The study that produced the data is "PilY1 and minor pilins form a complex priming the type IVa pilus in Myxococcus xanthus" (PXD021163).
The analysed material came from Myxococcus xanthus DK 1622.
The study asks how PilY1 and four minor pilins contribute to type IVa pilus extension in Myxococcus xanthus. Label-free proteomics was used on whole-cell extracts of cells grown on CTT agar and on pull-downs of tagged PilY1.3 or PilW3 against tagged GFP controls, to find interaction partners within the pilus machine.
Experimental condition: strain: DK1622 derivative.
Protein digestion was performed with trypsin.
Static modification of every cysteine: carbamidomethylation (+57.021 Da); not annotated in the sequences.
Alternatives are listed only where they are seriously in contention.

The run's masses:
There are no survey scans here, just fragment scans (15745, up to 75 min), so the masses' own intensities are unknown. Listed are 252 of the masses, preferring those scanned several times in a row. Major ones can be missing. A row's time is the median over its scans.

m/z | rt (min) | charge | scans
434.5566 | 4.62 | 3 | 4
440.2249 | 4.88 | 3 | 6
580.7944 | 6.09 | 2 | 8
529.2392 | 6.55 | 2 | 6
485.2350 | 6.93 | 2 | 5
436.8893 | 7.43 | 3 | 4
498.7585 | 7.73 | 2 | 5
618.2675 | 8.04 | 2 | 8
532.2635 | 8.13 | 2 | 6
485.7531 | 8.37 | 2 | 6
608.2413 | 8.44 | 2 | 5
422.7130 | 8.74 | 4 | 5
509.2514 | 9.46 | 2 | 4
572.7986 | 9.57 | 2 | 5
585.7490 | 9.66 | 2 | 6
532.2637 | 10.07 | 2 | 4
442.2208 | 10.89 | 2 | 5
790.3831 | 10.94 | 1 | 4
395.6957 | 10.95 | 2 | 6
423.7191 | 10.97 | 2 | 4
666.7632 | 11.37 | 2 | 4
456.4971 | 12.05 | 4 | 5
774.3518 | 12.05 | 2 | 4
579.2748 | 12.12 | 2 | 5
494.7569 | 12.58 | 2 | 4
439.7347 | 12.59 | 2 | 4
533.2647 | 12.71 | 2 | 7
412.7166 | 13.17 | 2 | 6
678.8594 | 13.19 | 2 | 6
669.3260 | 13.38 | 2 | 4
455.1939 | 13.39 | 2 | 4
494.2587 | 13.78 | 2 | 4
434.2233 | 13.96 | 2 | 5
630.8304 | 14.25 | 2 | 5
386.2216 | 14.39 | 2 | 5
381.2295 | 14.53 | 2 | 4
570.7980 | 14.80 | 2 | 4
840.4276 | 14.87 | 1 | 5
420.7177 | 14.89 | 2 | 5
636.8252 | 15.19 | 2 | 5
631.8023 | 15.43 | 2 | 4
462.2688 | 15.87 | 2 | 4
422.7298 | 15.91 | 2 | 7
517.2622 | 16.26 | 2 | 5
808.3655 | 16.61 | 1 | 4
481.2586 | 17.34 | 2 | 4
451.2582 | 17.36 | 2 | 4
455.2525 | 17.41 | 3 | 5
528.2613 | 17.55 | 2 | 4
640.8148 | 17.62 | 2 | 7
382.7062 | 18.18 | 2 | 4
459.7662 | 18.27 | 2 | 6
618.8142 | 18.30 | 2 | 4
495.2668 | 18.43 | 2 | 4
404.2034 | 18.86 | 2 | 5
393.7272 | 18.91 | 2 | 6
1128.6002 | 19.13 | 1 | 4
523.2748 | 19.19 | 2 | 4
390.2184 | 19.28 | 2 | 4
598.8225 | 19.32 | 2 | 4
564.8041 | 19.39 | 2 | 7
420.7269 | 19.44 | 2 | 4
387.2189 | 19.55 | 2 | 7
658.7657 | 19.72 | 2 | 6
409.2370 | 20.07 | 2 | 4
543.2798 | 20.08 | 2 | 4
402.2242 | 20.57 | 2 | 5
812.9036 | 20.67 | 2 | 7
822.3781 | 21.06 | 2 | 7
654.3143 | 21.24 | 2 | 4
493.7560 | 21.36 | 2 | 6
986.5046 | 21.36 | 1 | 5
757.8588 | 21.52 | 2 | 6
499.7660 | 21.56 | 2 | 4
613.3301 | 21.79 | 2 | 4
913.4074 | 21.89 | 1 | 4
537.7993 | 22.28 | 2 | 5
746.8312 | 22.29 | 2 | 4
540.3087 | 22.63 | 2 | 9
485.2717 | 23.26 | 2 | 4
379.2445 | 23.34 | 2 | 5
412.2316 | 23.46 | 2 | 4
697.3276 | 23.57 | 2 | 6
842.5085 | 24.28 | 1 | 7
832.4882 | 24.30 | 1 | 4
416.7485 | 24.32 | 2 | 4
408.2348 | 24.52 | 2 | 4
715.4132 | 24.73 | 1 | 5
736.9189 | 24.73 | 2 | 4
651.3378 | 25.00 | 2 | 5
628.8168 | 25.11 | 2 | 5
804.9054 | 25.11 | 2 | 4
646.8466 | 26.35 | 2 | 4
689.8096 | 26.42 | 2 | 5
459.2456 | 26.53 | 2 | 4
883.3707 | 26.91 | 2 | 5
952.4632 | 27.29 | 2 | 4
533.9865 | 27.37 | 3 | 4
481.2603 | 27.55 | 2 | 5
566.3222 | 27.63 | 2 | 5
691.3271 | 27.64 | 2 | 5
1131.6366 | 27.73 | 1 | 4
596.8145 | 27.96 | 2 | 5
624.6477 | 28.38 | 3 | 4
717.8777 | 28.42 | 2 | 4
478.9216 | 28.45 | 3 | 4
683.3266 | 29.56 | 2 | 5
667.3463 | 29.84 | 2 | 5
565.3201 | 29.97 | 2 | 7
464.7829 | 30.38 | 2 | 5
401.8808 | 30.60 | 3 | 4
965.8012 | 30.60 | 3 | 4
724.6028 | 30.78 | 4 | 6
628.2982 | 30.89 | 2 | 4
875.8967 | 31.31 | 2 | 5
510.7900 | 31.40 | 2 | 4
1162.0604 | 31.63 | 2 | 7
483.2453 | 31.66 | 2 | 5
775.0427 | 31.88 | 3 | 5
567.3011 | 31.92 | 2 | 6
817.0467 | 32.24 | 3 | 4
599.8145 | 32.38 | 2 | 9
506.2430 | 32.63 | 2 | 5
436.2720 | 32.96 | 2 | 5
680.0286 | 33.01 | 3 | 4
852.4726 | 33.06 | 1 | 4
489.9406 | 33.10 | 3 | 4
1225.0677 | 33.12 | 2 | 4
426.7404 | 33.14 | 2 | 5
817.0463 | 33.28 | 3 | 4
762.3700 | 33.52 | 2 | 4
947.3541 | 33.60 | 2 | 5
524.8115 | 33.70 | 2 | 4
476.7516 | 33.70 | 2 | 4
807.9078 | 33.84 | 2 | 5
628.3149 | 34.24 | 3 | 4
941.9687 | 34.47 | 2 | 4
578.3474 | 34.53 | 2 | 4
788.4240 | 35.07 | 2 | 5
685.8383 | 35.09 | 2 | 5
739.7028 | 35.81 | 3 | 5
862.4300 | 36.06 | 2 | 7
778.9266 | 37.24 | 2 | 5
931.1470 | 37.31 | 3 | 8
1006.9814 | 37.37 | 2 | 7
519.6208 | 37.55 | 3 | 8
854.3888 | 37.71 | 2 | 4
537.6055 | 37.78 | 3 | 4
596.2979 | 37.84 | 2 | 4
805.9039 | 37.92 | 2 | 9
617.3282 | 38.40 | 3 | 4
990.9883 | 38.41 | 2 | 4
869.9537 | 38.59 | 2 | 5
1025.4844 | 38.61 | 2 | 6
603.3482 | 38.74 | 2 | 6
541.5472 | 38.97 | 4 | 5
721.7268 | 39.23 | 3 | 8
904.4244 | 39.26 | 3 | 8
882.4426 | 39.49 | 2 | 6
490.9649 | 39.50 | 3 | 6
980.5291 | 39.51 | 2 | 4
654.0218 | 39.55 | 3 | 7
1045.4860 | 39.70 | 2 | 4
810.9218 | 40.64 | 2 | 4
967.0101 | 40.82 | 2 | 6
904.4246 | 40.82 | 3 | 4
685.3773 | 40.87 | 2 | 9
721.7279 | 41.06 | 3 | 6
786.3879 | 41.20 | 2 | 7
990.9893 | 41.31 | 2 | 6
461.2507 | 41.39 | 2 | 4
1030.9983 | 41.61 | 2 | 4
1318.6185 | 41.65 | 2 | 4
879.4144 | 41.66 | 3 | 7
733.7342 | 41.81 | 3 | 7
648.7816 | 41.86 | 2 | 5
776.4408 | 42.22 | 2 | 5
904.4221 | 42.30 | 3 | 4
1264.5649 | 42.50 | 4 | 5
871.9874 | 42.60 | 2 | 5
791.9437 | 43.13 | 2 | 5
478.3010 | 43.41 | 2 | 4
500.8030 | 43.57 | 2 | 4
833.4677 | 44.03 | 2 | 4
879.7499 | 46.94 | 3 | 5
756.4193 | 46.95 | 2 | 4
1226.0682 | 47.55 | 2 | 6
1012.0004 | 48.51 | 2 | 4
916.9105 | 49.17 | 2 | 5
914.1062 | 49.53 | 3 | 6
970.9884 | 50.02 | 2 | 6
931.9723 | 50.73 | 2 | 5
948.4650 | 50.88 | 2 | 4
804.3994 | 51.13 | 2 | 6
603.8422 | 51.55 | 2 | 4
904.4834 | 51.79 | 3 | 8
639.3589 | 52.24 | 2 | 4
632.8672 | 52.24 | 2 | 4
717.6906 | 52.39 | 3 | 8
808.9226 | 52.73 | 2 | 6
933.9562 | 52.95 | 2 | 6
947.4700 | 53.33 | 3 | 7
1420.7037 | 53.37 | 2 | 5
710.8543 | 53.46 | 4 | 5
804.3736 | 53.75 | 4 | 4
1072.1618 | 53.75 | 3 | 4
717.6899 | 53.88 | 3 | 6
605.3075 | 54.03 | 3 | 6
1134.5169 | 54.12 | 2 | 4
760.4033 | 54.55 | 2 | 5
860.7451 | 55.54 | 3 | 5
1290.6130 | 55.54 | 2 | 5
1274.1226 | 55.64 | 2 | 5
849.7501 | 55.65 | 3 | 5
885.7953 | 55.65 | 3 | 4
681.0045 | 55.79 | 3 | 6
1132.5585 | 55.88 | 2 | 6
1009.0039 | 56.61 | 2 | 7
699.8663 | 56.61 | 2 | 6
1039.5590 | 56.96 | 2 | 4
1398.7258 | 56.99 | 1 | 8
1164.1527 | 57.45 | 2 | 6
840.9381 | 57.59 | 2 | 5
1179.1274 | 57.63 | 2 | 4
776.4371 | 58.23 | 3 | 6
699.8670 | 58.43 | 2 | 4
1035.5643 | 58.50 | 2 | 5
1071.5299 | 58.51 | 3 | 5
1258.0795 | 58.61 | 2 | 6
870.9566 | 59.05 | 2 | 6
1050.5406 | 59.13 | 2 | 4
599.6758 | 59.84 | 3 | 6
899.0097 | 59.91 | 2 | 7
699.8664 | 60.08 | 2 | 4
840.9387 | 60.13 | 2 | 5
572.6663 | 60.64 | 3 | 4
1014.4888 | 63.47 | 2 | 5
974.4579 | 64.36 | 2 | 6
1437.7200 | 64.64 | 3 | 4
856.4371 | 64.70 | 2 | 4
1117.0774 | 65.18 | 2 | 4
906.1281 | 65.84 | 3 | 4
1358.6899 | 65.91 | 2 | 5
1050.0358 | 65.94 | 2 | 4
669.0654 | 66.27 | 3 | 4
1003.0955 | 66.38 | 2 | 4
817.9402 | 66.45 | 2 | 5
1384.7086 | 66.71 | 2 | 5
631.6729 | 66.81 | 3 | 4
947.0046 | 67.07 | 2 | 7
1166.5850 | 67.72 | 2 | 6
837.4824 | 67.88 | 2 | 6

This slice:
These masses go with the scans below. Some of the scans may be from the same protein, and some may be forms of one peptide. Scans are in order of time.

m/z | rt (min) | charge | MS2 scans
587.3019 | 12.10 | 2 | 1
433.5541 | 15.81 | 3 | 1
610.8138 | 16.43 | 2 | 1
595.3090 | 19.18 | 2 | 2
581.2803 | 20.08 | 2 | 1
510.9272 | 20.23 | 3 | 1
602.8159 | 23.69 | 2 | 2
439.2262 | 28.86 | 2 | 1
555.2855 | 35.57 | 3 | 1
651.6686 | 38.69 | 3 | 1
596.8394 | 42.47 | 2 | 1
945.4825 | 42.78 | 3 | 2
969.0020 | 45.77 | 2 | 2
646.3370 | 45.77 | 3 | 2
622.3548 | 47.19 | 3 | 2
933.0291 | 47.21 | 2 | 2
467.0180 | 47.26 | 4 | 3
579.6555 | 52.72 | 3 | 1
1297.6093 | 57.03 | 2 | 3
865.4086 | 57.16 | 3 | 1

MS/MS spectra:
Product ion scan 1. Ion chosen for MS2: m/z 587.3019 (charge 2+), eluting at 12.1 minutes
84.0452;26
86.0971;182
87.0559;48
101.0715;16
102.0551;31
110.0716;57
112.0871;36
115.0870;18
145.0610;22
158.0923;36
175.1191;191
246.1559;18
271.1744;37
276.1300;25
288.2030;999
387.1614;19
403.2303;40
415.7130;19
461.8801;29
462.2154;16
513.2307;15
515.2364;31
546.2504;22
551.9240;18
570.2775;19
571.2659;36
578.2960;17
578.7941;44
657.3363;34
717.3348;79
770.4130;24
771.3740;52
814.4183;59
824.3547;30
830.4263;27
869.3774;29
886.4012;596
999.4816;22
Fragment annotation: y1 +R (175.1191), y2 +L (288.2030), y3 +D (403.2303), b2 +SG (145.0610), b4 +NQ (387.1614), b7 +LRD (771.3740), b8 +D (886.4012), b9 +L (999.4816), y1-NH3 (158.0923), y2-NH3 (271.1744), y5-NH3 (657.3363), y6-NH3 (770.4130), b8-NH3 (869.3774), parent-H2O 2+ (578.2960), parent-NH3 2+ (578.7941), imm. Q-NH3 (84.0452), imm. L/I (86.0971), imm. N (87.0559), imm. Q (101.0715), imm. R-NH3 (112.0871)
Possible identities:
  SGNQLRDDLR: very strong
Source protein: YtxH domain-containing protein (MXAN_2720, Q1D8T6)

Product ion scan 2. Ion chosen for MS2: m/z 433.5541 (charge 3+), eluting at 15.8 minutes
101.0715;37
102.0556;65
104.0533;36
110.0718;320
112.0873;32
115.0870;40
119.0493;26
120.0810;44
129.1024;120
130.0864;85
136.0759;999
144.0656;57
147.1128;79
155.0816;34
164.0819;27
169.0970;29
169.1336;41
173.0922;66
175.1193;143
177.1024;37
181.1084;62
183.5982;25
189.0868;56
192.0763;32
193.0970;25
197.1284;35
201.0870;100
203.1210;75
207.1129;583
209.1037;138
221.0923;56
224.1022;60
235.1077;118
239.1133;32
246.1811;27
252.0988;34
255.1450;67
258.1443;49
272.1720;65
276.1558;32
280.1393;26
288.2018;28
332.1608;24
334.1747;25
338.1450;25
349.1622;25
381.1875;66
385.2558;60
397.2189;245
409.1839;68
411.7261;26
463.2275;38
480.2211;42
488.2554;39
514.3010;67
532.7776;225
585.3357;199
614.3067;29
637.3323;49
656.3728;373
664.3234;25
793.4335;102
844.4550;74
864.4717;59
Fragment annotation: y1 +R (175.1193), y2 +P (272.1720), y3 +L (385.2558), y4 +E (514.3010), y5 +A (585.3357), y6 +A (656.3728), y7 +H (793.4335), y7 2+ (397.2189), y8 +A (864.4717), y10 2+ +AE (532.7776), y11 2+ +Y (614.3067), b2 +AY (235.1077), y2-NH3 (255.1450), y9-H2O 2+ (488.2554), a2 (207.1129), internal-AE-CO (173.0922), internal-AH-CO (181.1084), internal-AE (201.0870), internal-AH (209.1037), internal-AHA (280.1393), internal-EAH (338.1450), internal-AEAH (409.1839), imm. E (102.0556), imm. H (110.0718), imm. R-NH3 (112.0873), imm. Y (136.0759)
Possible identities:
  AYAEAHAAELPR: very strong
Source protein: Carboxypeptidase Q (MXAN_0100, Q1DG40)

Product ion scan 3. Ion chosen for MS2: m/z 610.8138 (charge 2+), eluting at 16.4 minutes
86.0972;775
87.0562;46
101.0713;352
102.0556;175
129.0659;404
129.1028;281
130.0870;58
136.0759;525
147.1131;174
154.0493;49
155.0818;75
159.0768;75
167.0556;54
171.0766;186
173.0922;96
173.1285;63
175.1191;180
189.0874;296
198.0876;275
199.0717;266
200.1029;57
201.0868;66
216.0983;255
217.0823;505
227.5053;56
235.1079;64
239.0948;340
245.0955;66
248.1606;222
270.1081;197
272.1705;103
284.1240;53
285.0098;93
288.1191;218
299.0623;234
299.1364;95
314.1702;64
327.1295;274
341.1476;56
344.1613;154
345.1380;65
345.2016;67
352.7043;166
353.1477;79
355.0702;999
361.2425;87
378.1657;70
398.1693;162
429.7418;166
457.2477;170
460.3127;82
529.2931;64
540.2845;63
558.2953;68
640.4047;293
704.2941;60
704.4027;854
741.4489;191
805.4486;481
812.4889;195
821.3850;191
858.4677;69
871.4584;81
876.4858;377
Fragment annotation: y1 +K (147.1131), y2 +T (248.1606), y3 +I (361.2425), y4 +V (460.3127), y6 +PM[Oxidation] (704.4027), y6 2+ (352.7043), y7 +T (805.4486), y8 +A (876.4858), b2 +GA (129.0659), b3 +S (216.0983), b4 +E (345.1380), y1-H2O (129.1028), y1-NH3 (130.0870), y6-CH4SO (640.4047), y7-CH4SO (741.4489), y8-CH4SO (812.4889), y8-H2O (858.4677), y8-H2O 2+ (429.7418), b3-H2O (198.0876), b4-H2O (327.1295), b5-H2O (398.1693), a2 (101.0713), internal-AT-H2O (155.0818), internal-AS (159.0768), internal-AT (173.0922), internal-SE-CO (189.0874), internal-SE-H2O (199.0717), internal-EA (201.0868), internal-SE (217.0823), internal-PM[Oxidation] (245.0955), internal-ASE-H2O (270.1081), internal-ASE (288.1191), internal-PM[Oxidation]V (344.1613), internal-PM[Oxidation]VI (457.2477), internal-PM[Oxidation]VIT (558.2953), imm. L/I (86.0972), imm. E (102.0556)
Possible identities:
  GASEATPM[Oxidation]VITK: very strong
Source protein: Uncharacterized protein (MXAN_2595, Q1D959)

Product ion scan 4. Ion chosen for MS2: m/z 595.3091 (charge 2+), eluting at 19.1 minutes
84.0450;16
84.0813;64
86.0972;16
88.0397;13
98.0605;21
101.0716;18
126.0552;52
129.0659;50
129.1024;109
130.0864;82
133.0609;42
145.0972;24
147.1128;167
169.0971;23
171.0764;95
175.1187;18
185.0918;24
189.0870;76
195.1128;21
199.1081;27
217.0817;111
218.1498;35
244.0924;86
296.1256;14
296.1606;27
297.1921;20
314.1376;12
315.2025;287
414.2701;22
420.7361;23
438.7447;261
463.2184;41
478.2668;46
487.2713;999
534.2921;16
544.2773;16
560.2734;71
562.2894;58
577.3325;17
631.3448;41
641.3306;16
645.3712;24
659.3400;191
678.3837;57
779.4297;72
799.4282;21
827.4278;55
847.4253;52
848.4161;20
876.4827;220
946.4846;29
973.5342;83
Fragment annotation: y1 +K (147.1128), y2 +A (218.1498), y3 +P (315.2025), y4 +V (414.2701), y5 +Y (577.3325), y6 +T (678.3837), y7 +T (779.4297), y8 +P (876.4827), y8 2+ (438.7447), y9 +P (973.5342), y9 2+ (487.2713), b2 +TD (217.0817), b3 +P (314.1376), y1-H2O (129.1024), y1-NH3 (130.0864), y3-H2O (297.1921), y9-H2O 2+ (478.2668), b3-H2O (296.1256), a2 (189.0870), internal-PA (169.0971), internal-PP (195.1128), internal-PT (199.1081), internal-PPT (296.1606), internal-PTTY (463.2184), internal-PPTTY (560.2734), internal-PTTYV (562.2894), internal-PPTTYV (659.3400), imm. K-NH3 (84.0813), imm. D (88.0397)
Possible identities:
  TDPPTTYVPAK: very strong
Source protein: Uncharacterized protein (MXAN_2595, Q1D959)

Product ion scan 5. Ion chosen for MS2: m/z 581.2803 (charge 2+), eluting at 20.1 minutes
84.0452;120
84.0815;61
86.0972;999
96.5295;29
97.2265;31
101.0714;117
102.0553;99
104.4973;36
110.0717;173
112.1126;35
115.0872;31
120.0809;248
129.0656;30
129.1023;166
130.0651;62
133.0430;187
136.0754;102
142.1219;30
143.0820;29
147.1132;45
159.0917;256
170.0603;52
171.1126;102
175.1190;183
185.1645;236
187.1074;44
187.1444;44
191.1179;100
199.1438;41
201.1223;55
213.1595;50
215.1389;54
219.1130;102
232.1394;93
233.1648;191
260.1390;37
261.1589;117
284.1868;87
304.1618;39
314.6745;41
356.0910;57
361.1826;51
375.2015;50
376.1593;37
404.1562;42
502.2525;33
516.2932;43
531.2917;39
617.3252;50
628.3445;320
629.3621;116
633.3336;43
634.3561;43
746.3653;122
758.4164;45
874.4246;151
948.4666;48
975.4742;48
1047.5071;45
Fragment annotation: y1 +R (175.1190), y2 +E (304.1618), y3 +A (375.2015), y5 +EL (617.3252), y6 +E (746.3653), y7 +Q (874.4246), y8 +T (975.4742), a2 (260.1390), imm. E-H2O (84.0452), imm. L/I (86.0972), imm. Q (101.0714), imm. E (102.0553), imm. W (159.0917)
Possible identities:
  WTQEELAER: very strong
Source protein: Transcriptional regulator (MXAN_2709, Q1D8U7)

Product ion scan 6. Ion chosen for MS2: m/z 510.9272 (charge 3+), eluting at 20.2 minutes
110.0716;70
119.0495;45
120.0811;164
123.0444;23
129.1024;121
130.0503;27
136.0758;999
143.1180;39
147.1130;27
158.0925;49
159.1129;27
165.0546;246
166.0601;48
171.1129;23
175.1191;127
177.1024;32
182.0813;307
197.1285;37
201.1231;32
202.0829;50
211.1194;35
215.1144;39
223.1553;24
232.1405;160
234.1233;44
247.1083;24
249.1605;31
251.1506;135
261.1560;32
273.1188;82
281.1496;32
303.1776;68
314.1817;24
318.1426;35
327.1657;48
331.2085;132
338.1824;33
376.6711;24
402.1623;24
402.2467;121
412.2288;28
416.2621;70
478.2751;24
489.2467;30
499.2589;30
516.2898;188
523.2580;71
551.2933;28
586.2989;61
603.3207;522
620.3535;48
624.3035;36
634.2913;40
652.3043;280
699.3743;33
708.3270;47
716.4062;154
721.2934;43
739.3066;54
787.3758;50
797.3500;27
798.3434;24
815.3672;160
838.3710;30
Fragment annotation: y1 +R (175.1191), y2 +G (232.1405), y3 +V (331.2085), y4 +A (402.2467), y5 +N (516.2898), y6 +S (603.3207), y7 +L (716.4062), b2 +LH (251.1506), b3 +S (338.1824), b5 +GQ (523.2580), b6 +E (652.3043), b7 +Y (815.3672), y1-NH3 (158.0925), y2-NH3 (215.1144), y3-NH3 (314.1817), y5-NH3 (499.2589), y6-NH3 (586.2989), y7-NH3 (699.3743), b6-H2O (634.2913), b6-NH3 2+ (318.1426), b7-NH3 (798.3434), a2 (223.1553), a7 (787.3758), internal-AV-CO (143.1180), internal-AV (171.1129), internal-LS (201.1231), internal-SN (202.0829), internal-SGQ (273.1188), internal-SGQE (402.1623), imm. H (110.0716), imm. Y (136.0758)
Possible identities:
  LHSGQEYLSNAVGR: very strong
Source protein: YtxH domain-containing protein (MXAN_2720, Q1D8T6)

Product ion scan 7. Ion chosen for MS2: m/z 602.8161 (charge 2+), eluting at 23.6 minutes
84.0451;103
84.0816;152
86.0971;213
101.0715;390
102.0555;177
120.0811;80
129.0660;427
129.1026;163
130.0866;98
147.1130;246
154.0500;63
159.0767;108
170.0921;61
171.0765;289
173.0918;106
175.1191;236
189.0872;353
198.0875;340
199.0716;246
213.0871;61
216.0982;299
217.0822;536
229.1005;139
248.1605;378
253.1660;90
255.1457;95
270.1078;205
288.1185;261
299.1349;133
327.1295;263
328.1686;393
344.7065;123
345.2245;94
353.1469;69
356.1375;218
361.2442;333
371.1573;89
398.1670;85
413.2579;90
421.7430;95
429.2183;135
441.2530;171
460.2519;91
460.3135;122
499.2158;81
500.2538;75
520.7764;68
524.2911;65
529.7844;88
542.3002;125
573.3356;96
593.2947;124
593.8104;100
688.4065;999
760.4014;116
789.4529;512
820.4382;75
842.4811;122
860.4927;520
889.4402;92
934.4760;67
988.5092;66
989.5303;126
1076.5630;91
Compared with scan 3, this peptide measures about 16.00 Da lighter. Recurring here: that scan's b2, b3, y1, y2, y3 and y4. Shifted by that mass, divided by the ion's charge: scan 3's y6 to 688.4065, y6 2+ to 344.7065, y7 to 789.4529, y8 to 860.4927.
Fragment annotation: y1 +K (147.1130), y2 +T (248.1605), y3 +I (361.2442), y4 +V (460.3135), y6 +PM (688.4065), y6 2+ (344.7065), y7 +T (789.4529), y8 +A (860.4927), y9 +E (989.5303), y10 +S (1076.5630), b2 +GA (129.0660), b3 +S (216.0982), y1-H2O (129.1026), y1-NH3 (130.0866), y8-H2O (842.4811), y8-H2O 2+ (421.7430), y10-H2O 2+ (529.7844), b3-H2O (198.0875), b4-H2O (327.1295), b5-H2O (398.1670), b6-H2O (499.2158), a2 (101.0715), parent-H2O 2+ (593.8104), internal-AS (159.0767), internal-AT (173.0918), internal-SE-CO (189.0872), internal-SE-H2O (199.0716), internal-SE (217.0822), internal-PM (229.1005), internal-ASE-H2O (270.1078), internal-ASE (288.1185), internal-PMV (328.1686), internal-TPMV (429.2183), internal-PMVI (441.2530), internal-PMVIT (542.3002), imm. E-H2O (84.0451), imm. K-NH3 (84.0816), imm. L/I (86.0971), imm. E (102.0555)
Possible identities:
  GASEATPMVITK: very strong
Source protein: Uncharacterized protein (MXAN_2595, Q1D959)

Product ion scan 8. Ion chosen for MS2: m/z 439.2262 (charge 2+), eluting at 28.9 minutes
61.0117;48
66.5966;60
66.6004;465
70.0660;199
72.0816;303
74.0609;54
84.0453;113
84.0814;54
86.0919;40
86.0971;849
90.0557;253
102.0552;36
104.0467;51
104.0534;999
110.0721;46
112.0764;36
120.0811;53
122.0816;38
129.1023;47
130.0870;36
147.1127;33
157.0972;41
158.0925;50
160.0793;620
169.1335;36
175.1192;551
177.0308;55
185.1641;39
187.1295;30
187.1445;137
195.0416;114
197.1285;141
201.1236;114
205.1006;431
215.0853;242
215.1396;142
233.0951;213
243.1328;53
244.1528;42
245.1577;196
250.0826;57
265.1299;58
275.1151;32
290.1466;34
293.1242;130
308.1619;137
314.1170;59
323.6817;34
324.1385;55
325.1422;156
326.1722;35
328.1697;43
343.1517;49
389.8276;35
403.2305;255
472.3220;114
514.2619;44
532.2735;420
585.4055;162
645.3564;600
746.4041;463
Fragment annotation: y1 +R (175.1192), y2 +D (290.1466), y3 +L (403.2305), y4 +E (532.2735), y5 +L (645.3564), y6 +T (746.4041), b2 +MT (233.0951), y1-NH3 (158.0925), y4-H2O (514.2619), b2-H2O (215.0853), b3-H2O (328.1697), a2 (205.1006), internal-TL-CO (187.1445), internal-TL-H2O (197.1285), internal-TL (215.1396), internal-LE (243.1328), imm. T (74.0609), imm. E-H2O (84.0453), imm. L/I (86.0971), imm. E (102.0552), imm. M (104.0534)
Possible identities:
  MTLELDR: very strong
Source protein: DUF4292 domain-containing protein (MXAN_4668, Q1D3D9)

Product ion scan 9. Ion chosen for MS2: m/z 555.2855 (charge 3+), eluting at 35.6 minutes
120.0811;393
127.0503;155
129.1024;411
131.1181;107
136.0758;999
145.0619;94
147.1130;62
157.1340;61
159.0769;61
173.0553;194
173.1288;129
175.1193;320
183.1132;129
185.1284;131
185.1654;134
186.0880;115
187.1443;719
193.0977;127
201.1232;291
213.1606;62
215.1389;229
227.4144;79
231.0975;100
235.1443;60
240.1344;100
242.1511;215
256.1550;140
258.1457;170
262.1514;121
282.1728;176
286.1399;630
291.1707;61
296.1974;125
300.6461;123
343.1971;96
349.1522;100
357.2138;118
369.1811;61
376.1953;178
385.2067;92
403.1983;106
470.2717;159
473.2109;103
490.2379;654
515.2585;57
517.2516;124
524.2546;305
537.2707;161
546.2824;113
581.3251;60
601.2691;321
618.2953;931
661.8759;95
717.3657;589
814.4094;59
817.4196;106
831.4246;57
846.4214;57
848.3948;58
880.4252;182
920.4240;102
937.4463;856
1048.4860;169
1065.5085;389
Fragment annotation: y1 +R (175.1193), y2 +S (262.1514), y3 +N (376.1953), y4 +N (490.2379), y5 +Q (618.2953), y6 +V (717.3657), y7 +Y (880.4252), y8 +G (937.4463), y9 +Q (1065.5085), b2 +GD (173.0553), b3 +I (286.1399), b4 +V (385.2067), y4-NH3 (473.2109), y5-NH3 (601.2691), y5-H2O 2+ (300.6461), y8-NH3 (920.4240), y9-NH3 (1048.4860), y9-H2O 2+ (524.2546), b6-H2O (581.3251), a2 (145.0619), a3 (258.1457), a4 (357.2138), internal-VT-CO (173.1288), internal-VT-H2O (183.1132), internal-IV-CO (185.1654), internal-QG (186.0880), internal-TI-CO (187.1443), internal-VT (201.1232), internal-IV (213.1606), internal-TI (215.1389), internal-IQ (242.1511), internal-TIQ (343.1971), internal-QGY (349.1522), imm. Y (136.0758)
Possible identities:
  GDIVTIQGYVQNNSR: very strong
Source protein: Uncharacterized protein (MXAN_2595, Q1D959)

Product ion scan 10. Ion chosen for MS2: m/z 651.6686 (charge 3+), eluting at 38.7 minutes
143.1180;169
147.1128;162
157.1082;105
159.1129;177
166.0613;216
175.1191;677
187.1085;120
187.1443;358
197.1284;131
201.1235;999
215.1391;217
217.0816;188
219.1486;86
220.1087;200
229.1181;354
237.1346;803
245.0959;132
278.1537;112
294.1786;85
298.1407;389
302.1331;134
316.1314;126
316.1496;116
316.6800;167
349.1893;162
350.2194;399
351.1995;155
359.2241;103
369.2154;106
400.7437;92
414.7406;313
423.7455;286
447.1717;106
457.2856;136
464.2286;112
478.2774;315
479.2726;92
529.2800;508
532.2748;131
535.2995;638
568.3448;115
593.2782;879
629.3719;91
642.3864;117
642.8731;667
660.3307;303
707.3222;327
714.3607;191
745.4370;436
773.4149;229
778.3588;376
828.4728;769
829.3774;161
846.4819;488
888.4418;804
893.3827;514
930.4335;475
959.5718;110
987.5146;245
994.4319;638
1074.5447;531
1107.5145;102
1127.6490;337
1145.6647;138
Fragment annotation: y1 +K (147.1128), y2 +M (278.1537), y3 +A (349.1893), y5 +PM[Oxidation] (593.2782), y6 +N (707.3222), y7 +A (778.3588), y8 +D (893.3827), y9 +T (994.4319), y10 +L (1107.5145), b2 +VH (237.1346), b3 +I (350.2194), b4 +Q (478.2774), b5 +G (535.2995), b6 2+ +P (316.6800), b7 +L (745.4370), b8 +T (846.4819), b8 2+ (423.7455), b9 +L (959.5718), y5-CH4SO (529.2800), y7-CH4SO (714.3607), y9-CH4SO (930.4335), b8-H2O (828.4728), b8-H2O 2+ (414.7406), internal-LT-CO (187.1443), internal-LT-H2O (197.1284), internal-LT (215.1391), internal-TD (217.0816), internal-PM[Oxidation] (245.0959), internal-PM[Oxidation]A (316.1314), internal-GPLT (369.2154), internal-PM[Oxidation]AM (447.1717)
Possible identities:
  VHIQGPLTLTDANPM[Oxidation]AMK: strong
Source protein: Uncharacterized protein (MXAN_2595, Q1D959)
Further peaks fit a co-eluting peptide: DLSVDIQEVER (2+, m/z 651.83): y1 (175.1191), b2 (229.1181), b3 (316.1496), y4 (532.2748), y5 (660.3307), y6 (773.4149), y7 (888.4418), y8 (987.5146), y9 (1074.5447)

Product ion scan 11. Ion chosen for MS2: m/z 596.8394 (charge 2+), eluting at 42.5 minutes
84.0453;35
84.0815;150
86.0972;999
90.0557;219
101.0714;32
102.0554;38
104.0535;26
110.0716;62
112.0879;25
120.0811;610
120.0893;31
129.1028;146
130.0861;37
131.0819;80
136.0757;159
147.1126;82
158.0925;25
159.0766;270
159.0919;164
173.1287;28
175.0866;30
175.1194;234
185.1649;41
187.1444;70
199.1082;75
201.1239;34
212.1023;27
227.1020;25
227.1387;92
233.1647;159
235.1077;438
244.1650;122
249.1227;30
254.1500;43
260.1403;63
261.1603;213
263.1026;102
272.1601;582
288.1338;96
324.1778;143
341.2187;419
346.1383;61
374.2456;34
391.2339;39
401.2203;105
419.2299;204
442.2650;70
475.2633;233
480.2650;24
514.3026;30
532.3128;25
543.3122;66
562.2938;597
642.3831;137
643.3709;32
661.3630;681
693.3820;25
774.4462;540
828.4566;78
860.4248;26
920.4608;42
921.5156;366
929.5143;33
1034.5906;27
Fragment annotation: y1 +R (175.1194), y5 (475.2633), y6 +S (562.2938), y7 +V (661.3630), y8 +L (774.4462), y9 +F (921.5156), y10 +L (1034.5906), b2 +SA (159.0766), b3 +L (272.1601), b4 +F (419.2299), b5 +L (532.3128), y1-NH3 (158.0925), b3-H2O (254.1500), b4-H2O (401.2203), b5-H2O (514.3026), b9-H2O (828.4566), b10-H2O (929.5143), a2 (131.0819), a3 (244.1650), a4 (391.2339), internal-LF-CO (233.1647), internal-LF (261.1603), internal-LFL (374.2456), imm. L/I (86.0972), imm. R-NH3 (112.0879), imm. F (120.0811)
Possible identities:
  SALFLVSGATAR: very strong
Source protein: NADH-ubiquinone/plastoquinone oxidoreductase family protein (MXAN_3861, Q1D5N2)

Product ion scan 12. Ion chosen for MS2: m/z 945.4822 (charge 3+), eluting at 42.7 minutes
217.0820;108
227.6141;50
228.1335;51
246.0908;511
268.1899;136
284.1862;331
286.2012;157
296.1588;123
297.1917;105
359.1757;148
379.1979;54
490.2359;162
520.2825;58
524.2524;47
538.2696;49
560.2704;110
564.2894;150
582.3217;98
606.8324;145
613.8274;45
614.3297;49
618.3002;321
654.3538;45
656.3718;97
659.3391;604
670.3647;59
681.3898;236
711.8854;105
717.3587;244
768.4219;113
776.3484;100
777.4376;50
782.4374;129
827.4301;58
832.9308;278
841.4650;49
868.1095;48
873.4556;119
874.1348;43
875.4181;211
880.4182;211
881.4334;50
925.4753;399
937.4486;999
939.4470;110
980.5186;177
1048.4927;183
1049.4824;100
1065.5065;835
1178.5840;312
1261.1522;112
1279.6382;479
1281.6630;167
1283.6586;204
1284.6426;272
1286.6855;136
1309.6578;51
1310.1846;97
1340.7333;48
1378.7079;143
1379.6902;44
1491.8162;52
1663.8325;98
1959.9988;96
Compared with scan 9, this peptide measures about 1170.59 Da heavier. Recurring here: that scan's y4, y5, y6, y7, y8 and y9.
Fragment annotation: y4 (490.2359), y5 +Q (618.3002), y6 +V (717.3587), y7 +Y (880.4182), y8 +G (937.4486), y9 +Q (1065.5065), y10 +I (1178.5840), y11 +T (1279.6382), y12 +V (1378.7079), y13 +I (1491.8162), y15 +GD (1663.8325), y18 +PAK (1959.9988), y18 2+ (980.5186), y23 2+ (1261.1522), y24 2+ +P (1309.6578), y24 3+ (873.4556), b2 +TD (217.0820), b7 (776.3484), b8 +V (875.4181), y9-NH3 (1048.4927), y9-H2O 2+ (524.2524), internal-VQ (228.1335), internal-PPT (296.1588), internal-PAK (297.1917), internal-PPTTY (560.2704), internal-PAKGDI (582.3217), internal-PPTTYV (659.3391)
Possible identities:
  TDPPTTYVPAKGDIVTIQGYVQNNSR: very strong
Source protein: Uncharacterized protein (MXAN_2595, Q1D959)

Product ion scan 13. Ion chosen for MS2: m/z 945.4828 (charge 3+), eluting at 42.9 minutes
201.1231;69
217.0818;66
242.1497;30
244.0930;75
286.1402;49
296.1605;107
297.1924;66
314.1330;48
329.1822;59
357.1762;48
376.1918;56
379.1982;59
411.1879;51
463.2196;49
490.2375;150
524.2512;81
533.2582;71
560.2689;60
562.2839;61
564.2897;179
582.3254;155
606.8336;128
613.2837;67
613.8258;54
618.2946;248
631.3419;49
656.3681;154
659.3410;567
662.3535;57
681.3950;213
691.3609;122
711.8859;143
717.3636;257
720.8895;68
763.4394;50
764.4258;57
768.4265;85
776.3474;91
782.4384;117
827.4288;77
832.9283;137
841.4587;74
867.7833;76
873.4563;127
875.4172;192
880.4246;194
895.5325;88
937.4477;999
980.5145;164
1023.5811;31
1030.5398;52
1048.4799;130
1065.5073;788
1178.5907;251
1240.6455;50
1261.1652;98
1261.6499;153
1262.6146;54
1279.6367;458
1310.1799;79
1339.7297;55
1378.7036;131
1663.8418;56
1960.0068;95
The same precursor as scan 12 and at about the same time. Shared peaks include that scan's y10, y11, y12, y15, y18, y18 2+, y23 2+ and y24 3+.
Fragment annotation: y3 +NSR (376.1918), y4 +N (490.2375), y5 +Q (618.2946), y6 +V (717.3636), y7 +Y (880.4246), y8 +G (937.4477), y9 +Q (1065.5073), y9 2+ (533.2582), y10 +I (1178.5907), y11 +T (1279.6367), y12 +V (1378.7036), y15 +GDI (1663.8418), y18 +PAK (1960.0068), y18 2+ (980.5145), y23 2+ (1261.1652), y24 3+ +P (873.4563), b2 +TD (217.0818), b3 +P (314.1330), b4 +P (411.1879), b6 +TT (613.2837), b7 +Y (776.3474), b8 +V (875.4172), y9-NH3 (1048.4799), y9-H2O 2+ (524.2512), y11-NH3 (1262.6146), a3 (286.1402), internal-VT (201.1231), internal-IQ (242.1497), internal-PPT (296.1605), internal-PAK (297.1924), internal-PTTY (463.2196), internal-PPTTY (560.2689), internal-PTTYV (562.2839), internal-PAKGDI (582.3254), internal-PPTTYV (659.3410)
Possible identities:
  TDPPTTYVPAKGDIVTIQGYVQNNSR: very strong
Source protein: Uncharacterized protein (MXAN_2595, Q1D959)

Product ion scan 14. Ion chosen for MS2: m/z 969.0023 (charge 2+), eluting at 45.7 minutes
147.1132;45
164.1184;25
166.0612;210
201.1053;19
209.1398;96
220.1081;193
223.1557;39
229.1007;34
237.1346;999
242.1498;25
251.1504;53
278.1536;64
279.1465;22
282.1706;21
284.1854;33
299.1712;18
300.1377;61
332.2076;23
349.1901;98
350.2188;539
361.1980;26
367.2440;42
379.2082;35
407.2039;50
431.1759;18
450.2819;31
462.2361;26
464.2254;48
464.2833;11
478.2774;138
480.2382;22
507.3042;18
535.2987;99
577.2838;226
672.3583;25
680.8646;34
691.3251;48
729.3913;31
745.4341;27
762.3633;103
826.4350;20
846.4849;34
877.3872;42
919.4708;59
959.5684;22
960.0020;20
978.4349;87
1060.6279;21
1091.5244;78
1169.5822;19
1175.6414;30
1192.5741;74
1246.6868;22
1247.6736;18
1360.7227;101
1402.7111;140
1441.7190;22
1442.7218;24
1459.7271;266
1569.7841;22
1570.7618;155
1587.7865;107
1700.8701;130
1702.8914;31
Compared with scan 10, this peptide measures about 15.99 Da lighter. Shared peaks include scan 10's b4, b5, b7, b8, b9, y1, y2 and y3. Moved by the same mass: that scan's y5 to 577.2838, y6 to 691.3251, y7 to 762.3633, y8 to 877.3872, y9 to 978.4349.
Fragment annotation: y1 +K (147.1132), y2 +M (278.1536), y3 +A (349.1901), y5 +PM (577.2838), y6 +N (691.3251), y7 +A (762.3633), y8 +D (877.3872), y9 +T (978.4349), y10 +L (1091.5244), y11 +T (1192.5741), y13 +PL (1402.7111), y14 +G (1459.7271), y15 +Q (1587.7865), y16 +I (1700.8701), y17 2+ +H (919.4708), b2 +VH (237.1346), b3 +I (350.2188), b4 +Q (478.2774), b5 +G (535.2987), b7 +PL (745.4341), b8 +T (846.4849), b9 +L (959.5684), b11 +TD (1175.6414), b12 +A (1246.6868), b13 +N (1360.7227), b13 2+ (680.8646), b14 2+ +P (729.3913), y14-H2O (1441.7190), y15-H2O (1569.7841), y15-NH3 (1570.7618), b3-H2O (332.2076), b13-NH3 2+ (672.3583), a2 (209.1398), a4 (450.2819), a5 (507.3042), parent-H2O 2+ (960.0020), internal-PM-CO (201.1053), internal-HI-CO (223.1557), internal-PM (229.1007), internal-IQ (242.1498), internal-HI (251.1504), internal-IQG (299.1712), internal-PMA (300.1377), internal-HIQ (379.2082), internal-PMAM (431.1759), y14-H2O iso1 (1442.7218)
Possible identities:
  VHIQGPLTLTDANPMAMK: very strong
Source protein: Uncharacterized protein (MXAN_2595, Q1D959)

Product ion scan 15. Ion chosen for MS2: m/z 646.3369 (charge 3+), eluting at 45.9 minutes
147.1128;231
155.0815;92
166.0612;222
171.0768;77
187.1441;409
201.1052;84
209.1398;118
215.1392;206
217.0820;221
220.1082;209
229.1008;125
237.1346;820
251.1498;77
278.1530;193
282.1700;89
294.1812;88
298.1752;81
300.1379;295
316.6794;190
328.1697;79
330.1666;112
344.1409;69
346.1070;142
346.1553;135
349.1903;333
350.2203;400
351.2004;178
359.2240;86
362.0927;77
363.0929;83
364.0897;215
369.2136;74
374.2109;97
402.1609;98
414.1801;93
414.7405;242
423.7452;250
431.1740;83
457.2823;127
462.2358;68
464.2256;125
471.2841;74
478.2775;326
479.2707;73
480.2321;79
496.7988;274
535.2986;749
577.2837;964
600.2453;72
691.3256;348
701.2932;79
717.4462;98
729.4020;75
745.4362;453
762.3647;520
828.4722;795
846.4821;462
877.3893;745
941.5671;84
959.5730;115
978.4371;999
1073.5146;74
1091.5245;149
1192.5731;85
The same neutral mass as scan 14, at another charge and at about the same time. Recurring here: that scan's y3, y5, y6, y7, y8, y9, y10 and y11.
Fragment annotation: y1 +K (147.1128), y2 +M (278.1530), y3 +A (349.1903), y4 +M (480.2321), y5 +P (577.2837), y6 +N (691.3256), y7 +A (762.3647), y8 +D (877.3893), y9 +T (978.4371), y10 +L (1091.5245), y11 +T (1192.5731), b2 +VH (237.1346), b3 +I (350.2203), b4 +Q (478.2775), b5 +G (535.2986), b6 2+ +P (316.6794), b7 +L (745.4362), b8 +T (846.4821), b8 2+ (423.7452), b9 +L (959.5730), y10-H2O (1073.5146), b8-H2O (828.4722), b8-H2O 2+ (414.7405), b9-H2O 2+ (471.2841), a2 (209.1398), internal-GP (155.0815), internal-LT-CO (187.1441), internal-PM-CO (201.1052), internal-LT (215.1392), internal-TD (217.0820), internal-PM (229.1008), internal-HI (251.1498), internal-PMA (300.1379), internal-LTD (330.1666), internal-GPLT (369.2136), internal-TDAN (402.1609), internal-ANPM (414.1801)
Possible identities:
  VHIQGPLTLTDANPMAMK: very strong
Source protein: Uncharacterized protein (MXAN_2595, Q1D959)

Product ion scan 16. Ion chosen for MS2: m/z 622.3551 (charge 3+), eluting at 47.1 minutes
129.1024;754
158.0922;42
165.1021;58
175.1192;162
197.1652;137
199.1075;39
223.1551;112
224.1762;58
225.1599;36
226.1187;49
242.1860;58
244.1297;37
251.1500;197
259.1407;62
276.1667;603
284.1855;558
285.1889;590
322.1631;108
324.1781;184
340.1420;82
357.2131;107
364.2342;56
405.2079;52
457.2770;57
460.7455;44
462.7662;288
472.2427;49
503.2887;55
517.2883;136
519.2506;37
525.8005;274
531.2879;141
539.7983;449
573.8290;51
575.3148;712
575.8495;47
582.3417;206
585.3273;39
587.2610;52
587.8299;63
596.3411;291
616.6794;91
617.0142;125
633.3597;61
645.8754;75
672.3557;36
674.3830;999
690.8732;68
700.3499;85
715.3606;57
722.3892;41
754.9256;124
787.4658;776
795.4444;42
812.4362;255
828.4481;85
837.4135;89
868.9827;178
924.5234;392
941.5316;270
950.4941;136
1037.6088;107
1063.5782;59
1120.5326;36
Fragment annotation: y1 +R (175.1192), y2 +T (276.1667), y3 +E (405.2079), y5 +GL (575.3148), y6 +V (674.3830), y7 +L (787.4658), y8 +H (924.5234), y8 2+ (462.7662), y9 +L (1037.6088), y10 2+ +L (575.8495), y11 2+ +D (633.3597), y12 2+ +D (690.8732), y13 2+ +K (754.9256), y14 2+ +D (812.4362), y15 2+ +L (868.9827), b2 +KL (242.1860), b3 +D (357.2131), b6 +KDD (715.3606), b7 +L (828.4481), b8 +L (941.5316), b9 2+ +H (539.7983), b10 2+ +L (596.3411), b11 2+ +V (645.8754), b14 2+ +GLE (795.4444), y1-NH3 (158.0922), y2-NH3 (259.1407), b2-H2O (224.1762), b2-NH3 (225.1599), b9-NH3 2+ (531.2879), b10-NH3 2+ (587.8299), parent-NH3 3+ (616.6794), internal-LH-CO (223.1551), internal-DK (244.1297), internal-LH (251.1500), internal-LLH (364.2342), internal-LDKD (472.2427), parent-NH3 3+ iso1 (617.0142)
Possible identities:
  KLDKDDLLHLVGLETR: very strong
Source protein: YtxH domain-containing protein (MXAN_2720, Q1D8T6)

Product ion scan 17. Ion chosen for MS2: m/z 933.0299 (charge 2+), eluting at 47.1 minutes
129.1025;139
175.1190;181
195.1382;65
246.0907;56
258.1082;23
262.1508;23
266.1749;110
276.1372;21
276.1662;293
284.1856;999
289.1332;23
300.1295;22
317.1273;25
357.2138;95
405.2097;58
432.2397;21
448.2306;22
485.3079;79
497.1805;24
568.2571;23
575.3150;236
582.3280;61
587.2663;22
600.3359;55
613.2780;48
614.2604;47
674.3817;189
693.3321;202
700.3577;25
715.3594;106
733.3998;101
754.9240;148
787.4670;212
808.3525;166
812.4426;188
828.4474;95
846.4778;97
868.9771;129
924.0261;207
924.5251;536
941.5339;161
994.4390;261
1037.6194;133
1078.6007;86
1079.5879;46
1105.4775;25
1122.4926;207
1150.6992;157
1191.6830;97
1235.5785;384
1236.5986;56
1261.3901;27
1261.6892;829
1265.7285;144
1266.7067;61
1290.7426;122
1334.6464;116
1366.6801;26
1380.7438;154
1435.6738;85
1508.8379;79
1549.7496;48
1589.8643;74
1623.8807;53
Same neutral mass as scan 16, at another charge and at about the same time. Shared peaks include that scan's y5, y6, y7, y8, y9, y13 2+, y14 2+ and y15 2+.
Fragment annotation: y1 +R (175.1190), y2 +T (276.1662), y3 +E (405.2097), y5 +GL (575.3150), y6 +V (674.3817), y7 +L (787.4670), y8 +H (924.5251), y9 +L (1037.6194), y10 +L (1150.6992), y11 +D (1265.7285), y12 +D (1380.7438), y13 +K (1508.8379), y13 2+ (754.9240), y14 +D (1623.8807), y14 2+ (812.4426), y15 2+ +L (868.9771), b3 +KLD (357.2138), b4 +K (485.3079), b5 +D (600.3359), b6 +D (715.3594), b7 +L (828.4474), b8 +L (941.5339), b9 +H (1078.6007), b10 +L (1191.6830), b11 +V (1290.7426), b14 +GLE (1589.8643), b5-H2O (582.3280), parent-H2O 2+ (924.0261)
Possible identities:
  KLDKDDLLHLVGLETR: very strong
Source protein: YtxH domain-containing protein (MXAN_2720, Q1D8T6)

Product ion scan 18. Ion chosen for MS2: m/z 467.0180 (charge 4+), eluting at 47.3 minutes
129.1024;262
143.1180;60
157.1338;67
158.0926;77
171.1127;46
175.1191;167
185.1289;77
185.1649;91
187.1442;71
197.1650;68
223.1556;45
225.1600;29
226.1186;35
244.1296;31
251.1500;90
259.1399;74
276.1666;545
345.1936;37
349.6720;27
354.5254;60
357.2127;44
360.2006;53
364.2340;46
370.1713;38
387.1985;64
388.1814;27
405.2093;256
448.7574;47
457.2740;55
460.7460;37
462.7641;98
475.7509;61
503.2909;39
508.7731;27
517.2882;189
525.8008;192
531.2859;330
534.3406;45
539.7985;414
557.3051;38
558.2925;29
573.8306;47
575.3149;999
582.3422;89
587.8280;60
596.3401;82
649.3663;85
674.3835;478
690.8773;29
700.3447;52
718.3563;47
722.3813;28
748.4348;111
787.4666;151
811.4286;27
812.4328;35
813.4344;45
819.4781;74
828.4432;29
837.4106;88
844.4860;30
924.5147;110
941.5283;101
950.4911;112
Same neutral mass as scan 16, at another charge and at about the same time. Shared peaks include scan 16's y2, y3, y5, y6, y7, y8 2+, y12 2+ and y14 2+.
Fragment annotation: y1 +R (175.1191), y2 +T (276.1666), y3 +E (405.2093), y5 +GL (575.3149), y6 +V (674.3835), y7 +L (787.4666), y8 2+ +H (462.7641), y12 2+ (690.8773), y14 2+ +DK (812.4328), b3 +KLD (357.2127), b7 (828.4432), b8 +L (941.5283), b9 2+ +H (539.7985), b9 3+ (360.2006), b10 2+ +L (596.3401), y1-NH3 (158.0926), y2-NH3 (259.1399), y3-H2O (387.1985), y3-NH3 (388.1814), y5-H2O (557.3051), y5-NH3 (558.2925), b2-NH3 (225.1600), b6-NH3 2+ (349.6720), b9-NH3 2+ (531.2859), b10-NH3 2+ (587.8280), internal-GL-CO (143.1180), internal-GL (171.1127), internal-LH-CO (223.1556), internal-DK (244.1296), internal-LH (251.1500), internal-LLH (364.2340)
Possible identities:
  KLDKDDLLHLVGLETR: very strong
Source protein: YtxH domain-containing protein (MXAN_2720, Q1D8T6)

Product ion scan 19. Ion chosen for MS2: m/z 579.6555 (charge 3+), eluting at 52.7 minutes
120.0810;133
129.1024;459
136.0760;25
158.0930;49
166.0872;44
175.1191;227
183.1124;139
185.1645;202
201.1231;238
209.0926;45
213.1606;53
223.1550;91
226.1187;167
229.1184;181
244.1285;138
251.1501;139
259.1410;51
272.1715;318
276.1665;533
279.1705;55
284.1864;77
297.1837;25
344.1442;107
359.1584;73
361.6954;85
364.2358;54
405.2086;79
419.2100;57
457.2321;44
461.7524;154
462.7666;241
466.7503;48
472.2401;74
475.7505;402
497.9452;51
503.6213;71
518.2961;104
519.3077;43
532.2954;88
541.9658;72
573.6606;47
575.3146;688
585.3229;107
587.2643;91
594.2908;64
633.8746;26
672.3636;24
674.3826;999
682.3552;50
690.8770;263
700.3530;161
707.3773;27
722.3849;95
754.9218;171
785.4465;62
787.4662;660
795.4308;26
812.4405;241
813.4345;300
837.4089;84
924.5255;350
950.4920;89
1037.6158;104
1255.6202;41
Compared with scan 18, the neutral mass is about 128.10 Da lighter. Recurring here: scan 18's y2, y3, y5, y6, y7, y8 2+, y12 2+ and y14 2+. Moved by the same mass, divided by the ion's charge: scan 18's b3 to 229.1184 (b2 here), b7 to 700.3530 (b6 here), b8 to 813.4345 (b7 here), b9 2+ to 475.7505 (b8 2+ here), b10 2+ to 532.2954 (b9 2+ here).
Fragment annotation: y1 +R (175.1191), y2 +T (276.1665), y3 +E (405.2086), y4 +L (518.2961), y5 +G (575.3146), y6 +V (674.3826), y7 +L (787.4662), y8 +H (924.5255), y8 2+ (462.7666), y9 +L (1037.6158), y9 2+ (519.3077), y12 2+ +DDL (690.8770), y13 2+ +K (754.9218), y13 3+ (503.6213), y14 2+ +D (812.4405), b2 +LD (229.1184), b4 +KD (472.2401), b5 +D (587.2643), b6 +L (700.3530), b7 +L (813.4345), b8 +H (950.4920), b8 2+ (475.7505), b9 2+ +L (532.2954), y1-NH3 (158.0930), y2-NH3 (259.1410), b7-H2O (795.4308), b8-H2O 2+ (466.7503), a2 (201.1231), internal-LV-CO (185.1645), internal-LV (213.1606), internal-LH-CO (223.1550), internal-DK (244.1285), internal-LH (251.1501), internal-DDL (344.1442), internal-DKD (359.1584), internal-LLH (364.2358), internal-DDLL (457.2321)
Possible identities:
  LDKDDLLHLVGLETR: very strong
Source protein: YtxH domain-containing protein (MXAN_2720, Q1D8T6)

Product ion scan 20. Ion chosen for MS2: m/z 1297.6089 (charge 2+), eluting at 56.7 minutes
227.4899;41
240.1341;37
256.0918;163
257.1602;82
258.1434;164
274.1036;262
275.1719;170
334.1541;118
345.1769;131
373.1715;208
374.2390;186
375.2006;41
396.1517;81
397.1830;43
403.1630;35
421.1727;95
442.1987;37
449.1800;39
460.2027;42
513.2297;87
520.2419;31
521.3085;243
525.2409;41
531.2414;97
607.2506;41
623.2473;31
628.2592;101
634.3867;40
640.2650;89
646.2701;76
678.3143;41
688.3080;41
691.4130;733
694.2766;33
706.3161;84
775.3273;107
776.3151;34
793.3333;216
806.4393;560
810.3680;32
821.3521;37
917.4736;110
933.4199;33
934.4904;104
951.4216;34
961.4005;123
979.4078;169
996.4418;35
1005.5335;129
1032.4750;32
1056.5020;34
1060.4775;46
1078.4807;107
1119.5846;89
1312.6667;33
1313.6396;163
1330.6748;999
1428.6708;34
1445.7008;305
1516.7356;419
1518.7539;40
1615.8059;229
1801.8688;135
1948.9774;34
Fragment annotation: y2 +QK (275.1719), y3 +V (374.2390), y4 +F (521.3085), y5 +I (634.3867), y6 +G (691.4130), y7 +D (806.4393), y8 +Q (934.4904), y9 +A (1005.5335), y10 +N (1119.5846), y12 +PN (1330.6748), y13 +D (1445.7008), y14 +A (1516.7356), y15 +V (1615.8059), y16 +W (1801.8688), y17 +F (1948.9774), b3 +DTG (274.1036), b4 +V (373.1715), b5 +S (460.2027), b6 +A (531.2414), b7 +D (646.2701), b8 +F (793.3333), b9 +W (979.4078), b10 +V (1078.4807), y2-H2O (257.1602), y2-NH3 (258.1434), y8-NH3 (917.4736), y12-H2O (1312.6667), y12-NH3 (1313.6396), y13-NH3 (1428.6708), b3-H2O (256.0918), b5-H2O (442.1987), b6-H2O (513.2297), b7-H2O (628.2592), b8-H2O (775.3273), b9-H2O (961.4005), b10-H2O (1060.4775), a4 (345.1769), a9 (951.4216), internal-FW (334.1541), internal-FVQ (375.2006), internal-PNNA (397.1830), internal-SADF (421.1727), internal-DFW (449.1800), internal-PNNAQ (525.2409), internal-PNNAQD (640.2650)
Possible identities:
  DTGVSADFWVADPNNAQDGIFVQK: very strong
Source protein: Uncharacterized protein (MXAN_2595, Q1D959)

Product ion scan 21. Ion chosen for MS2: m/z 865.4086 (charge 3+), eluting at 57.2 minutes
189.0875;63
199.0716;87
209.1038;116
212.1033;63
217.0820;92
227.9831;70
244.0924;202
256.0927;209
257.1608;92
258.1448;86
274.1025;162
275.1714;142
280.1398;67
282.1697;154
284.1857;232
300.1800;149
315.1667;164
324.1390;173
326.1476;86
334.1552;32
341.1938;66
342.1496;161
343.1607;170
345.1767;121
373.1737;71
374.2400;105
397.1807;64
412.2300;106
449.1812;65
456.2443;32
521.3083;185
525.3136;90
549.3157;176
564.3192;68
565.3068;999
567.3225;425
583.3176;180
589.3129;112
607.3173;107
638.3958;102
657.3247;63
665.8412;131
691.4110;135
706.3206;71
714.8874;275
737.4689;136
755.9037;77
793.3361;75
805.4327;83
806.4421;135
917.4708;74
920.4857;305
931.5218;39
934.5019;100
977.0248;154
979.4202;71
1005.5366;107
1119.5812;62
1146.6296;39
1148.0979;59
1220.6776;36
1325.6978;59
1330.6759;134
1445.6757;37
Same neutral mass as scan 20, in a different charge state and at about the same time. The peaks in common include that scan's y3, y4, y6, y7, y8, y9, y10 and y12.
Fragment annotation: y2 +QK (275.1714), y3 +V (374.2400), y4 +F (521.3083), y6 +GI (691.4110), y7 +D (806.4421), y8 +Q (934.5019), y9 +A (1005.5366), y10 +N (1119.5812), y12 +PN (1330.6759), y12 2+ (665.8412), b2 +DT (217.0820), b3 +G (274.1025), b4 +V (373.1737), b8 (793.3361), b9 +W (979.4202), y2-H2O (257.1608), y2-NH3 (258.1448), y8-NH3 (917.4708), y12-NH3 2+ (657.3247), b2-H2O (199.0716), b3-H2O (256.0927), a2 (189.0875), a4 (345.1767), internal-GVSA (315.1667), internal-PNN (326.1476), internal-PNNA (397.1807), internal-DFW (449.1812)
Possible identities:
  DTGVSADFWVADPNNAQDGIFVQK: very strong
Source protein: Uncharacterized protein (MXAN_2595, Q1D959)

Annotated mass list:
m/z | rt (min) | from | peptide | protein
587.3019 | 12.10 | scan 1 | SGNQLRDDLR | YtxH domain-containing protein (Q1D8T6)
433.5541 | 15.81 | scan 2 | AYAEAHAAELPR | Carboxypeptidase Q (Q1DG40)
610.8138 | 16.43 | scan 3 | GASEATPM[Oxidation]VITK | Uncharacterized protein (Q1D959)
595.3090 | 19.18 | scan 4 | TDPPTTYVPAK | Uncharacterized protein (Q1D959)
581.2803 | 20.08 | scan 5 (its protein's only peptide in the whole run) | WTQEELAER | Transcriptional regulator (Q1D8U7) (rests on one peptide)
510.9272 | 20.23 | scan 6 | LHSGQEYLSNAVGR | YtxH domain-containing protein (Q1D8T6)
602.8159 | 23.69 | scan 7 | GASEATPMVITK | Uncharacterized protein (Q1D959)
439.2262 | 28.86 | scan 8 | MTLELDR | DUF4292 domain-containing protein (Q1D3D9)
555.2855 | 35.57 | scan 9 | GDIVTIQGYVQNNSR | Uncharacterized protein (Q1D959)
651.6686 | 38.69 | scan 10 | VHIQGPLTLTDANPM[Oxidation]AMK | Uncharacterized protein (Q1D959)
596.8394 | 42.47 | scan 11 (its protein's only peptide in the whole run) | SALFLVSGATAR | NADH-ubiquinone/plastoquinone oxidoreductase family protein (Q1D5N2) (rests on one peptide)
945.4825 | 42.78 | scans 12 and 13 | TDPPTTYVPAKGDIVTIQGYVQNNSR | Uncharacterized protein (Q1D959)
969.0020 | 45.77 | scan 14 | VHIQGPLTLTDANPMAMK | Uncharacterized protein (Q1D959)
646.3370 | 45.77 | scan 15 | VHIQGPLTLTDANPMAMK | Uncharacterized protein (Q1D959)
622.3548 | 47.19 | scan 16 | KLDKDDLLHLVGLETR | YtxH domain-containing protein (Q1D8T6)
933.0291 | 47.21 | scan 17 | KLDKDDLLHLVGLETR | YtxH domain-containing protein (Q1D8T6)
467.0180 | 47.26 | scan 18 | KLDKDDLLHLVGLETR | YtxH domain-containing protein (Q1D8T6)
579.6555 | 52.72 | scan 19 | LDKDDLLHLVGLETR | YtxH domain-containing protein (Q1D8T6)
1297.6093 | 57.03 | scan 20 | DTGVSADFWVADPNNAQDGIFVQK | Uncharacterized protein (Q1D959)
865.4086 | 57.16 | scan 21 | DTGVSADFWVADPNNAQDGIFVQK | Uncharacterized protein (Q1D959)

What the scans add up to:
- Scans 1, 6, 16, 17, 18 and 19: 4 peptides of YtxH domain-containing protein (MXAN_2720, Q1D8T6). These scans cover residues 9-24, 56-65 and 68-81 of its 99 residues.
- Scans 3, 4, 7, 9, 10, 12, 13, 14, 15, 20 and 21: 6 peptides of Uncharacterized protein (MXAN_2595, Q1D959). These scans cover residues 108-131, 134-159, 178-189 and 226-243 of its 370 residues.